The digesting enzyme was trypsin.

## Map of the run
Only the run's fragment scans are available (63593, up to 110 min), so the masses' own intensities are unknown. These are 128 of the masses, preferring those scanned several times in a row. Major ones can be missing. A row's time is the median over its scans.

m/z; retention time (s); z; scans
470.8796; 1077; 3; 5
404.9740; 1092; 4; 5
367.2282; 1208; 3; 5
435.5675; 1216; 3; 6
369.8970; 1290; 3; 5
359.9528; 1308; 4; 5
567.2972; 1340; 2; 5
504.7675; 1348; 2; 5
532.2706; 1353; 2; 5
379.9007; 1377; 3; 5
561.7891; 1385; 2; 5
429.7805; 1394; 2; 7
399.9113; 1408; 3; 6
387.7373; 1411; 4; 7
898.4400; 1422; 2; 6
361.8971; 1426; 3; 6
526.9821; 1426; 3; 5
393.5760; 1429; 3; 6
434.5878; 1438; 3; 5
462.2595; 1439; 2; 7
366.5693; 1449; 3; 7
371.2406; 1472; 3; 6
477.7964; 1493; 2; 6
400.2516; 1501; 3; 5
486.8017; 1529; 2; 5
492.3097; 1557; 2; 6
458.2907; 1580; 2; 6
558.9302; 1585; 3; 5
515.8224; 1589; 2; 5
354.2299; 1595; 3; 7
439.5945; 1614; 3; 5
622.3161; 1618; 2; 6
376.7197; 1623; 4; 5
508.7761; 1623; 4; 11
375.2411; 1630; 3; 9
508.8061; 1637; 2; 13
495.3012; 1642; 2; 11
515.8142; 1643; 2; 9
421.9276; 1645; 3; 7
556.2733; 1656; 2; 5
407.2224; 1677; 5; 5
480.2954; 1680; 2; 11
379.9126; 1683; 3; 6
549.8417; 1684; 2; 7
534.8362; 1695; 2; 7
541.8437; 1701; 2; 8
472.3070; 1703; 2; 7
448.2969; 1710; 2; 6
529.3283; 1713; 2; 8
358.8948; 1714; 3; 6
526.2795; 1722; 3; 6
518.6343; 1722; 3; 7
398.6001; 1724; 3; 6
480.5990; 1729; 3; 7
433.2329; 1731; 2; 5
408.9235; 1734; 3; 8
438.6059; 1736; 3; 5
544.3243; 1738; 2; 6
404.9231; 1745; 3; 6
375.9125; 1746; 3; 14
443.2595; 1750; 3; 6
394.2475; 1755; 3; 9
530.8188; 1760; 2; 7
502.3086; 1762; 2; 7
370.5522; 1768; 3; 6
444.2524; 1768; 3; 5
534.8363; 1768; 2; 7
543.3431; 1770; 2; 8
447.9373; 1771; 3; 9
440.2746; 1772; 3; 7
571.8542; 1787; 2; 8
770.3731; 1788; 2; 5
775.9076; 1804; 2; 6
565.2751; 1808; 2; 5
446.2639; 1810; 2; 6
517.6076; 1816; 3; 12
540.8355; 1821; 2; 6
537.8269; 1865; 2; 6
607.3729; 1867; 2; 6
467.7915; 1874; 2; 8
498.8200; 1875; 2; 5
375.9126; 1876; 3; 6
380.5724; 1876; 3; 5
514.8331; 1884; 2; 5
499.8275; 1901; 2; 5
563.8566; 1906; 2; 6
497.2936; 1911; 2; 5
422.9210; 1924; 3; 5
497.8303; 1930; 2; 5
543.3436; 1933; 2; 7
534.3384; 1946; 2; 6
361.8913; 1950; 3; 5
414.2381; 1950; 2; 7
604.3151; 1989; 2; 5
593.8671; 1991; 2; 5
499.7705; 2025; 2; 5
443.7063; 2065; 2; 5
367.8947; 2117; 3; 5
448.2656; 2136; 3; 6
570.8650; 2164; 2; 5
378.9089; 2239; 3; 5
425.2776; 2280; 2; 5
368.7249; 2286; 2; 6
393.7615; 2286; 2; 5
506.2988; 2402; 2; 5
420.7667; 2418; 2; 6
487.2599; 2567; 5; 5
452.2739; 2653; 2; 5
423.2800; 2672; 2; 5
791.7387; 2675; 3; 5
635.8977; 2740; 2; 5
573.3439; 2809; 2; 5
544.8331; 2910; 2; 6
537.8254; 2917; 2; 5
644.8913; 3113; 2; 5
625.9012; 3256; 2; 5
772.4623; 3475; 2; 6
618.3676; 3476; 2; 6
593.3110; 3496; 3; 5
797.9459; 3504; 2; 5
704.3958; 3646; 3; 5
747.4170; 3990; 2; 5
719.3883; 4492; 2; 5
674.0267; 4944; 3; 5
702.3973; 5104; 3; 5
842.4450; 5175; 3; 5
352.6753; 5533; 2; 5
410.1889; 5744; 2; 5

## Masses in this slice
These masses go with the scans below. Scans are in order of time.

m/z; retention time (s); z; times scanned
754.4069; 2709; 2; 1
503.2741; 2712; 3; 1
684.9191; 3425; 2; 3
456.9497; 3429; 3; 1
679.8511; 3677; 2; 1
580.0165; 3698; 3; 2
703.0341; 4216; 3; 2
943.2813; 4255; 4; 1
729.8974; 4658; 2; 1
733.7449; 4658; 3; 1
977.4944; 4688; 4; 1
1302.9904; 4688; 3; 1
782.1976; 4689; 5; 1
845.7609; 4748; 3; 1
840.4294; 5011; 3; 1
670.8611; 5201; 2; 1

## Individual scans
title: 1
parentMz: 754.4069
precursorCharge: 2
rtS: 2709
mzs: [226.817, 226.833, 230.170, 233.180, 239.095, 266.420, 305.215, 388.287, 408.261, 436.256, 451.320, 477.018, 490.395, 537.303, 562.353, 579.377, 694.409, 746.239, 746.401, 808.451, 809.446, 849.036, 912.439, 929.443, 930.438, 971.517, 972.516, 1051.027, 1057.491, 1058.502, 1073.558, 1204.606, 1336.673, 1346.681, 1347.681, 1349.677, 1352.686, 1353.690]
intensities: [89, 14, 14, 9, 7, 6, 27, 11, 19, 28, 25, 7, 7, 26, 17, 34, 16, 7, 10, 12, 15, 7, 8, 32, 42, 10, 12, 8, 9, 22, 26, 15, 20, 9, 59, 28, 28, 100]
ID: (+304.21)-MTYNDQK(+304.21)
Posterior probability: 0.99
Explained peaks:
* 305.215 = cleaved tag
* 408.261 = a1
* 436.256 = b1
* 451.320 = y1
* 537.303 = b2
* 562.353 = y2-NH3
* 579.377 = y2
* 694.409 = y3
* 808.451 = y4
* 929.443 = b5
* 971.517 = y5
* 972.516 = y5+i
* 1057.491 = b6

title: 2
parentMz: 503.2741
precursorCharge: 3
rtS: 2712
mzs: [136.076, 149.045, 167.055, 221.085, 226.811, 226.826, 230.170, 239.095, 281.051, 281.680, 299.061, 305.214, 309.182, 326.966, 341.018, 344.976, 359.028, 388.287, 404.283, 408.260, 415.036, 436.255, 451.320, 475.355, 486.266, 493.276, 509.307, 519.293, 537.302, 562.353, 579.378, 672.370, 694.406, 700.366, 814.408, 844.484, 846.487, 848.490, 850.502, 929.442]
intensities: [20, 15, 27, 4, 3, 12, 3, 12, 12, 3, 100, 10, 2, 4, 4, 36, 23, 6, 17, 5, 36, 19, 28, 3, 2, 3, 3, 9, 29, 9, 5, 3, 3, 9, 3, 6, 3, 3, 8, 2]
The same neutral mass as scan 1, at another charge and at about the same time. The peaks in common include that scan's b1, b2, b5, y1, y2 and y3.
ID: (+304.21)-MTYNDQK(+304.21)
Posterior probability: 0.99
Explained peaks:
* 136.076 = imm. Y
* 281.680 = y2-NH3²⁺
* 305.214 = cleaved tag
* 408.260 = a1
* 436.255 = b1
* 451.320 = y1
* 509.307 = a2
* 519.293 = b2-H2O
* 537.302 = b2
* 562.353 = y2-NH3
* 579.378 = y2
* 672.370 = a3
* 694.406 = y3
* 700.366 = b3
* 814.408 = b4
* 929.442 = b5

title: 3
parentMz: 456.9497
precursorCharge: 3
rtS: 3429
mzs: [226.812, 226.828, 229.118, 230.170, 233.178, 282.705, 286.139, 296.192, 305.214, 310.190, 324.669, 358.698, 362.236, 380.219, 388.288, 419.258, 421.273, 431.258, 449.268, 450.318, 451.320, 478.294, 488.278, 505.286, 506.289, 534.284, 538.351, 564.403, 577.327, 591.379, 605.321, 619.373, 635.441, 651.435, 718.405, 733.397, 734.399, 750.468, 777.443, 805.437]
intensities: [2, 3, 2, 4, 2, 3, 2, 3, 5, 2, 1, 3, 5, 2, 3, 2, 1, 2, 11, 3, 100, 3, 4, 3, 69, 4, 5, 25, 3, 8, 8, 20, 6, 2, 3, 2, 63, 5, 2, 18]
ID: (+304.21)-GSGIDALK(+304.21)
Posterior probability: 0.99
Explained peaks:
* 229.118 = internal-ID
* 282.705 = y2²⁺
* 286.139 = internal-GID
* 305.214 = cleaved tag
* 362.236 = b1
* 421.273 = a2
* 431.258 = b2-H2O
* 449.268 = b2
* 451.320 = y1
* 478.294 = a3
* 488.278 = b3-H2O
* 506.289 = b3
* 564.403 = y2
* 591.379 = a4
* 619.373 = b4
* 635.441 = y3
* 734.399 = b5
* 750.468 = y4
* 777.443 = a6
* 805.437 = b6

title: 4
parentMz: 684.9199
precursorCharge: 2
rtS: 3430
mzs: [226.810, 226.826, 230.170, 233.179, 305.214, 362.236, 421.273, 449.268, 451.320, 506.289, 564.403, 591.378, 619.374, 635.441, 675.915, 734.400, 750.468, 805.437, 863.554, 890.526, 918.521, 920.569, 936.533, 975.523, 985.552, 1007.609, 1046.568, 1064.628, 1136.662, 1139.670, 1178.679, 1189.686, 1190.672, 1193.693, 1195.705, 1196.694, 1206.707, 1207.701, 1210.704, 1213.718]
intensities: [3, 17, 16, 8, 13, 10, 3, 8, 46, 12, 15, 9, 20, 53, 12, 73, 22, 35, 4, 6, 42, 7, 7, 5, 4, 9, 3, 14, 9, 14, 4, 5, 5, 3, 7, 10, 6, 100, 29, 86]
Same neutral mass as scan 3, in a different charge state and at about the same time. Recurring here: that scan's b3, b4, b5, b6, y1, y2, y3 and y4.
ID: (+304.21)-GSGIDALK(+304.21)
Posterior probability: 0.99
Explained peaks:
* 305.214 = cleaved tag
* 362.236 = b1
* 421.273 = a2
* 449.268 = b2
* 451.320 = y1
* 506.289 = b3
* 564.403 = y2
* 591.378 = a4
* 619.374 = b4
* 635.441 = y3
* 675.915 = prec-H2O²⁺
* 734.400 = b5
* 750.468 = y4
* 805.437 = b6
* 863.554 = y5
* 890.526 = a7
* 918.521 = b7
* 920.569 = y6
* 1007.609 = y7

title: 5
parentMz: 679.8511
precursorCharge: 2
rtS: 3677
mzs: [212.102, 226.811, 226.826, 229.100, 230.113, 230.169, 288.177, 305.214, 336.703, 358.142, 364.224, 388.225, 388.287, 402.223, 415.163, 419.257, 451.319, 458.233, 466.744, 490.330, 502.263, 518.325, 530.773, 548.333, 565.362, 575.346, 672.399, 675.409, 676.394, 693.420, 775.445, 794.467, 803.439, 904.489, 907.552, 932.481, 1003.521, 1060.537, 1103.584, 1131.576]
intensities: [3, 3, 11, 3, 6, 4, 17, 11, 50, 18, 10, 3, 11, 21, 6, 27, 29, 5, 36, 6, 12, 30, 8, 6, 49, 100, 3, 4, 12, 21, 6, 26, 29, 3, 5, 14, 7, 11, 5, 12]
ID: unassigned
Seems to contain ions of: (+304.21)-NVGPMEAGALTQNK(+304.21), 3+, precursor 680.05. Ions: y1 451.319, b2 518.325, y2 565.362, b3 575.346, b4 672.399, y3 693.420, y4 794.467, b5 803.439, y5 907.552, b6 932.481, b7 1003.521, b8 1060.537, b9 1131.576

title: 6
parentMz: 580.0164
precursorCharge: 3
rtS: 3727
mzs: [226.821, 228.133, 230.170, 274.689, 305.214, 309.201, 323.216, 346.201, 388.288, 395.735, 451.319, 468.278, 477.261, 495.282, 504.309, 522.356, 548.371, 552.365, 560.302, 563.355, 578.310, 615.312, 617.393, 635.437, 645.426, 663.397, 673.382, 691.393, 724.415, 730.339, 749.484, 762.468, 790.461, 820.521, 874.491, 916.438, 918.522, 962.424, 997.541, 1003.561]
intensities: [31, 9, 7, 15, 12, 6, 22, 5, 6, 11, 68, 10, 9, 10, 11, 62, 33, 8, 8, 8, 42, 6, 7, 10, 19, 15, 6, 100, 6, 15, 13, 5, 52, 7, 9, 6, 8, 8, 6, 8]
ID: (+304.21)-GDTLVQANLAK(+304.21)
Posterior probability: 0.99
Explained peaks:
* 228.133 = internal-VQ
* 305.214 = cleaved tag
* 451.319 = y1
* 477.261 = b2
* 522.356 = y2
* 560.302 = b3-H2O
* 578.310 = b3
* 635.437 = y3
* 663.397 = a4
* 673.382 = b4-H2O
* 691.393 = b4
* 749.484 = y4
* 762.468 = a5
* 790.461 = b5
* 820.521 = y5
* 918.522 = b6

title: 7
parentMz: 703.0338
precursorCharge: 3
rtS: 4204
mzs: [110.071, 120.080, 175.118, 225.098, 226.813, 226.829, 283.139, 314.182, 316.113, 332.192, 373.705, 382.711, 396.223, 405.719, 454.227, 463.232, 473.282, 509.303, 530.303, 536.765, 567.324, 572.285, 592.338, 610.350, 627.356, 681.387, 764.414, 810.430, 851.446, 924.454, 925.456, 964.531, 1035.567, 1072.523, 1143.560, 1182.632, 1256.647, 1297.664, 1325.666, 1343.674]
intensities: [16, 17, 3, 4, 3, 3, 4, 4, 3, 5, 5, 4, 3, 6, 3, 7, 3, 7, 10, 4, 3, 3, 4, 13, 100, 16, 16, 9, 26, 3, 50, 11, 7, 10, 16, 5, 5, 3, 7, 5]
ID: (+304.21)-GFTAEDFALSHPGGALGR
Posterior probability: 0.99
Explained peaks:
* 110.071 = imm. H
* 120.080 = imm. F
* 175.118 = y1
* 225.098 = internal-SH
* 283.139 = internal-PGGA
* 314.182 = y7²⁺
* 316.113 = internal-AED
* 382.711 = y8²⁺
* 396.223 = internal-PGGAL
* 473.282 = y5
* 509.303 = b2
* 530.303 = y6
* 592.338 = b3-H2O
* 610.350 = b3
* 627.356 = y7
* 681.387 = b4
* 764.414 = y8
* 810.430 = b5
* 851.446 = y9
* 925.456 = b6
* 964.531 = y10
* 1035.567 = y11
* 1072.523 = b7
* 1143.560 = b8
* 1182.632 = y12
* 1256.647 = b9
* 1297.664 = y13
* 1325.666 = b10-H2O
* 1343.674 = b10

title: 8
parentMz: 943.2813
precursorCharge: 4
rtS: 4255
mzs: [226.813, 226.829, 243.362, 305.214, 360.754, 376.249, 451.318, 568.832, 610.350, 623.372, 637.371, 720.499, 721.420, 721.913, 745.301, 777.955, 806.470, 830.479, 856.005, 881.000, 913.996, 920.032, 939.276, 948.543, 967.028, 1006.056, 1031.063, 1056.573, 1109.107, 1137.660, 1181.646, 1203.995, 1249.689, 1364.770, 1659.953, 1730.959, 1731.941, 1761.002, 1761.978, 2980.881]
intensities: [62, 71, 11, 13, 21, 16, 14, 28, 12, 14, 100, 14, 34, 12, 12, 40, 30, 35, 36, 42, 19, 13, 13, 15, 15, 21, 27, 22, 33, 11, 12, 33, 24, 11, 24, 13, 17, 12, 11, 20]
ID: (+304.21)-AAYSSGK(+304.21)PAIGVGAGNTPVVIDETADIK(+304.21)R
Posterior probability: 0.90
Explained peaks:
* 305.214 = cleaved tag
* 360.754 = y3²⁺
* 376.249 = b1
* 568.832 = y7²⁺
* 610.350 = b3
* 637.371 = b7²⁺
* 720.499 = y3
* 721.420 = b9²⁺
* 777.955 = b10²⁺
* 806.470 = b11²⁺
* 830.479 = y12²⁺
* 856.005 = b12²⁺
* 881.000 = y13²⁺
* 920.032 = b14²⁺
* 948.543 = b15²⁺
* 1364.770 = y9
* 1659.953 = y12
* 1761.002 = y13

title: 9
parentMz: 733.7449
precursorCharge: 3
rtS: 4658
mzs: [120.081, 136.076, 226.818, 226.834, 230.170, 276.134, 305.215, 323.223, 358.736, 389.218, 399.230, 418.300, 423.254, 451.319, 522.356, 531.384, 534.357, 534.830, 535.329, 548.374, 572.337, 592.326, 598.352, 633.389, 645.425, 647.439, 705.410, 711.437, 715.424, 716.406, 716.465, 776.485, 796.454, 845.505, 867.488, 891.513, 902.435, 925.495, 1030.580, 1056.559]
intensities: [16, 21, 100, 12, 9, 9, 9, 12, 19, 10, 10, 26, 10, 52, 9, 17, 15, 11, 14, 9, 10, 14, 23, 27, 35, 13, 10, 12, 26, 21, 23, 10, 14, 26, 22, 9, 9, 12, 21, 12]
ID: (+304.21)-IINAEGQLTDELM(+15.99)K(+304.21)
Posterior probability: 0.99
Explained peaks:
* 305.215 = cleaved tag
* 418.300 = b1
* 451.319 = y1
* 531.384 = b2
* 534.357 = y2-CH4SO
* 598.352 = y2
* 645.425 = b3
* 647.439 = y3-CH4SO
* 711.437 = y3
* 716.465 = b4
* 776.485 = y4-CH4SO
* 845.505 = b5
* 891.513 = y5-CH4SO
* 1030.580 = b7
* 1056.559 = y6

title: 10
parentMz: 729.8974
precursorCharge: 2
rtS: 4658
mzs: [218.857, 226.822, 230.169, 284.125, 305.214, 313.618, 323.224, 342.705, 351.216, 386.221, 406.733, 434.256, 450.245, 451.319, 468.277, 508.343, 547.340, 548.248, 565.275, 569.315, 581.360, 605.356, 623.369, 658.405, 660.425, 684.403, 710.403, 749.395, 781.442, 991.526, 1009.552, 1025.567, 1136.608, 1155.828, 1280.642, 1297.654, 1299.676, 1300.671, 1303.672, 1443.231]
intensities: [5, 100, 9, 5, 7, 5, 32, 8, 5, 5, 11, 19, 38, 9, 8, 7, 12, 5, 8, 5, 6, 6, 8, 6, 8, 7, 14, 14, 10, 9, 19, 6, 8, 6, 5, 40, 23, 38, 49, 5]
ID: (+304.21)-YLEALDFQR
Posterior probability: 0.99
Explained peaks:
* 305.214 = cleaved tag
* 450.245 = y3
* 468.277 = b1
* 548.248 = y4-NH3
* 565.275 = y4
* 581.360 = b2
* 710.403 = b3
* 749.395 = y6
* 781.442 = b4
* 991.526 = y8
* 1009.552 = b6

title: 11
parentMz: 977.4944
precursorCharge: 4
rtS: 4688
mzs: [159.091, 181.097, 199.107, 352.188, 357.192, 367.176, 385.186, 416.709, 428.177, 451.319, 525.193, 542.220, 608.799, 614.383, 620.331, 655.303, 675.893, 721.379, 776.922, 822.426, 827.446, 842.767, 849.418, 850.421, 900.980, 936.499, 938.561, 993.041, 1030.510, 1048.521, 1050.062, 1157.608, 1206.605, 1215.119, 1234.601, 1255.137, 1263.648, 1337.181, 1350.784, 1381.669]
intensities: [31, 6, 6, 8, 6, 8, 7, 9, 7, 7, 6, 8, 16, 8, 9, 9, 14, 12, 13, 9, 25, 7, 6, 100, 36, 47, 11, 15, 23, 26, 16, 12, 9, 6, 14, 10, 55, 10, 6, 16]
ID: (+304.21)-SNNTEPTWFPDSQNLAFTSDQAGRPQVYK(+304.21)
Posterior probability: 0.99
Explained peaks:
* 159.091 = imm. W
* 181.097 = internal-PT-H2O
* 199.107 = internal-PT
* 367.176 = internal-PTW-H2O
* 385.186 = internal-PTW
* 428.177 = internal-PDSQ
* 451.319 = y1
* 542.220 = internal-PDSQN
* 614.383 = y2
* 620.331 = b3
* 655.303 = internal-PDSQNL
* 675.893 = y9²⁺
* 721.379 = b4
* 776.922 = y11²⁺
* 822.426 = a5
* 827.446 = y12²⁺
* 842.767 = y20³⁺
* 850.421 = b5
* 900.980 = y13²⁺
* 936.499 = y14²⁺
* 938.561 = y5
* 993.041 = y15²⁺
* 1030.510 = b7-H2O
* 1048.521 = b7
* 1050.062 = y16²⁺
* 1157.608 = y18²⁺
* 1206.605 = y19-NH3²⁺
* 1215.119 = y19²⁺
* 1234.601 = b8
* 1255.137 = y20-NH3²⁺
* 1263.648 = y20²⁺
* 1337.181 = y21²⁺
* 1350.784 = y9
* 1381.669 = b9

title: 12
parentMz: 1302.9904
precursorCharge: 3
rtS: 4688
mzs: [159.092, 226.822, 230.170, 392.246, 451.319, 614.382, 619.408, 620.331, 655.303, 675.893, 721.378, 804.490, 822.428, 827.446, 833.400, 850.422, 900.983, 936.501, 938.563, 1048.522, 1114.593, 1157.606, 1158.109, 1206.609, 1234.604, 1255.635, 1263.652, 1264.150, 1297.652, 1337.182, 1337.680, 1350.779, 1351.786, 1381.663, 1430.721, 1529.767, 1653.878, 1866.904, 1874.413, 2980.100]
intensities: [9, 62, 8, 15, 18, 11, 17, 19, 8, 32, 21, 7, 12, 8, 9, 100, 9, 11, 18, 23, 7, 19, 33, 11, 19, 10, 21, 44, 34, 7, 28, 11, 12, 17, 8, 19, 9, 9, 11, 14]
Same neutral mass as scan 11, in a different charge state and at about the same time. Shared peaks include that scan's y9, y9²⁺, y12²⁺, y13²⁺, y14²⁺, y18²⁺, y20²⁺ and y21²⁺.
ID: (+304.21)-SNNTEPTWFPDSQNLAFTSDQAGRPQVYK(+304.21)
Posterior probability: 0.99
Explained peaks:
* 159.092 = imm. W
* 392.246 = b1
* 451.319 = y1
* 614.382 = y2
* 620.331 = b3
* 655.303 = internal-PDSQNL
* 675.893 = y9²⁺
* 721.378 = b4
* 822.428 = a5
* 827.446 = y12²⁺
* 833.400 = b5-NH3
* 850.422 = b5
* 900.983 = y13²⁺
* 936.501 = y14²⁺
* 938.563 = y5
* 1048.522 = b7
* 1157.606 = y18²⁺
* 1158.109 = y18²⁺+i
* 1206.609 = y19-NH3²⁺
* 1234.604 = b8
* 1263.652 = y20²⁺
* 1264.150 = y20²⁺+i
* 1337.182 = y21²⁺
* 1350.779 = y9
* 1351.786 = y9+i
* 1381.663 = b9
* 1653.878 = y12

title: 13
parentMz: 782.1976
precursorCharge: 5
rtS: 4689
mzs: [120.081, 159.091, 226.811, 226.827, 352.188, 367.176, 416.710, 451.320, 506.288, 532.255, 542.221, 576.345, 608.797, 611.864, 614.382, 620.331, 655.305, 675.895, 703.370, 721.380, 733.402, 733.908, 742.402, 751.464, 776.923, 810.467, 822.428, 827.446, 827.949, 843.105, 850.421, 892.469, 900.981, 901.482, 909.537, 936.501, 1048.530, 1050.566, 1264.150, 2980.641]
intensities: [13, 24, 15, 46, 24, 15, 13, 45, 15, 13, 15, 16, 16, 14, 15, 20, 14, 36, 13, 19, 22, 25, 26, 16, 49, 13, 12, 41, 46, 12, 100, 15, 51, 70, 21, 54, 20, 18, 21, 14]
Same neutral mass as scan 12, at another charge and at about the same time. The peaks in common include scan 12's b5, b7, y1, y2, y9²⁺, y12²⁺, y13²⁺ and y14²⁺.
ID: (+304.21)-SNNTEPTWFPDSQNLAFTSDQAGRPQVYK(+304.21)
Posterior probability: 0.99
Explained peaks:
* 120.081 = imm. F
* 159.091 = imm. W
* 451.320 = y1
* 506.288 = b2
* 532.255 = internal-PTWF
* 542.221 = internal-PDSQN
* 576.345 = y7²⁺
* 611.864 = y8²⁺
* 614.382 = y2
* 620.331 = b3
* 655.305 = internal-PDSQNL
* 675.895 = y9²⁺
* 703.370 = b4-H2O
* 721.380 = b4
* 733.402 = y10²⁺
* 733.908 = y10²⁺+i
* 776.923 = y11²⁺
* 822.428 = a5
* 827.446 = y12²⁺
* 827.949 = y12²⁺+i
* 850.421 = b5
* 892.469 = y13-NH3²⁺
* 900.981 = y13²⁺
* 901.482 = y13²⁺+i
* 936.501 = y14²⁺
* 1048.530 = b7

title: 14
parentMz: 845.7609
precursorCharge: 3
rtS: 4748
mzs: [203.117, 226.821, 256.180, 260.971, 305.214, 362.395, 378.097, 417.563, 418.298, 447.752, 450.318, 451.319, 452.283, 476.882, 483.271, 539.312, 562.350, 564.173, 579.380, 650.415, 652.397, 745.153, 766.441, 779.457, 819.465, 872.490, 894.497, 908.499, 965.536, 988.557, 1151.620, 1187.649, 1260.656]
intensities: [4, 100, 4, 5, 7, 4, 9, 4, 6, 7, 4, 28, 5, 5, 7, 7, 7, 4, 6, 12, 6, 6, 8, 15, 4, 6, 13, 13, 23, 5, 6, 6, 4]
ID: (+304.21)-FSINQAWDM(+15.99)DVEEAQK(+304.21)
Posterior probability: 0.99
Explained peaks:
* 305.214 = cleaved tag
* 378.097 = internal-DM(+15.99)D
* 451.319 = y1
* 452.283 = b1
* 539.312 = b2
* 562.350 = y2-NH3
* 564.173 = internal-WDM(+15.99)D
* 579.380 = y2
* 650.415 = y3
* 652.397 = b3
* 766.441 = b4
* 779.457 = y4
* 894.497 = b5
* 908.499 = y5
* 965.536 = b6
* 1151.620 = b7

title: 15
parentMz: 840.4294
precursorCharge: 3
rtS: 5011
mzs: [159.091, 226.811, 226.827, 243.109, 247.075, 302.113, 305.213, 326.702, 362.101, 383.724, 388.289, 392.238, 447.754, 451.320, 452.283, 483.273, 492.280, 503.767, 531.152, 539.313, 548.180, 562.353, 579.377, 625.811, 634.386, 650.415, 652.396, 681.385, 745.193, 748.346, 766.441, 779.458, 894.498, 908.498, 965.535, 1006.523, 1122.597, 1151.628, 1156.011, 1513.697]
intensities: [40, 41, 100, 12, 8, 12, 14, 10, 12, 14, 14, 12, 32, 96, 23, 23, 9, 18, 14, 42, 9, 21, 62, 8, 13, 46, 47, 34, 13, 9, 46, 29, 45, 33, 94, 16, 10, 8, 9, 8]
Compared with scan 14, this peptide measures about 15.99 Da lighter. Recurring here: that scan's b4, b5, b6, y1, y2, y3, y4 and y5.
ID: (+304.21)-FSINQAWDMDVEEAQK(+304.21)
Posterior probability: 0.99
Explained peaks:
* 159.091 = imm. W
* 243.109 = internal-NQ
* 247.075 = internal-DM
* 302.113 = internal-WD
* 305.213 = cleaved tag
* 362.101 = internal-DMD
* 451.320 = y1
* 452.283 = b1
* 539.313 = b2
* 548.180 = internal-WDMD
* 562.353 = y2-NH3
* 579.377 = y2
* 634.386 = b3-H2O
* 650.415 = y3
* 652.396 = b3
* 766.441 = b4
* 779.458 = y4
* 894.498 = b5
* 908.498 = y5
* 965.535 = b6
* 1122.597 = y7

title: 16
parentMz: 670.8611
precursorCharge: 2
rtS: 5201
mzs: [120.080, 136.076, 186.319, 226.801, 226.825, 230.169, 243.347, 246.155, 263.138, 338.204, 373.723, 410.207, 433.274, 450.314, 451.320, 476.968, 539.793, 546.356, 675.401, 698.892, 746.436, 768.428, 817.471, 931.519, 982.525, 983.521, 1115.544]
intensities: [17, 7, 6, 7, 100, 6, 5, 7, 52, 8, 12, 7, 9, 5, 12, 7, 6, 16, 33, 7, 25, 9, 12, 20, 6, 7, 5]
ID: (+304.21)-AGIEAANFPF
Posterior probability: 0.99
Explained peaks:
* 120.080 = imm. F
* 263.138 = y2
* 410.207 = y3
* 433.274 = b2
* 546.356 = b3
* 675.401 = b4
* 746.436 = b5
* 817.471 = b6
* 931.519 = b7

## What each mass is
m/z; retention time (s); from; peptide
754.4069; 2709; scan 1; (+304.21)-MTYNDQK(+304.21)
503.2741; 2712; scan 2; (+304.21)-MTYNDQK(+304.21)
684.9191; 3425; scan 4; (+304.21)-GSGIDALK(+304.21)
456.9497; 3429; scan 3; (+304.21)-GSGIDALK(+304.21)
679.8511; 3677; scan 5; unlabelled
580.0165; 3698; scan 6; (+304.21)-GDTLVQANLAK(+304.21)
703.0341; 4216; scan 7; (+304.21)-GFTAEDFALSHPGGALGR
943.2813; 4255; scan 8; (+304.21)-AAYSSGK(+304.21)PAIGVGAGNTPVVIDETADIK(+304.21)R
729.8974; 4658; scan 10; (+304.21)-YLEALDFQR
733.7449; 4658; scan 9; (+304.21)-IINAEGQLTDELM(+15.99)K(+304.21)
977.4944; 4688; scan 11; (+304.21)-SNNTEPTWFPDSQNLAFTSDQAGRPQVYK(+304.21)
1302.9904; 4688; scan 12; (+304.21)-SNNTEPTWFPDSQNLAFTSDQAGRPQVYK(+304.21)
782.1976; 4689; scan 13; (+304.21)-SNNTEPTWFPDSQNLAFTSDQAGRPQVYK(+304.21)
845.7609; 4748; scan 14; (+304.21)-FSINQAWDM(+15.99)DVEEAQK(+304.21)
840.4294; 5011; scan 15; (+304.21)-FSINQAWDMDVEEAQK(+304.21)
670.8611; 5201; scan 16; (+304.21)-AGIEAANFPF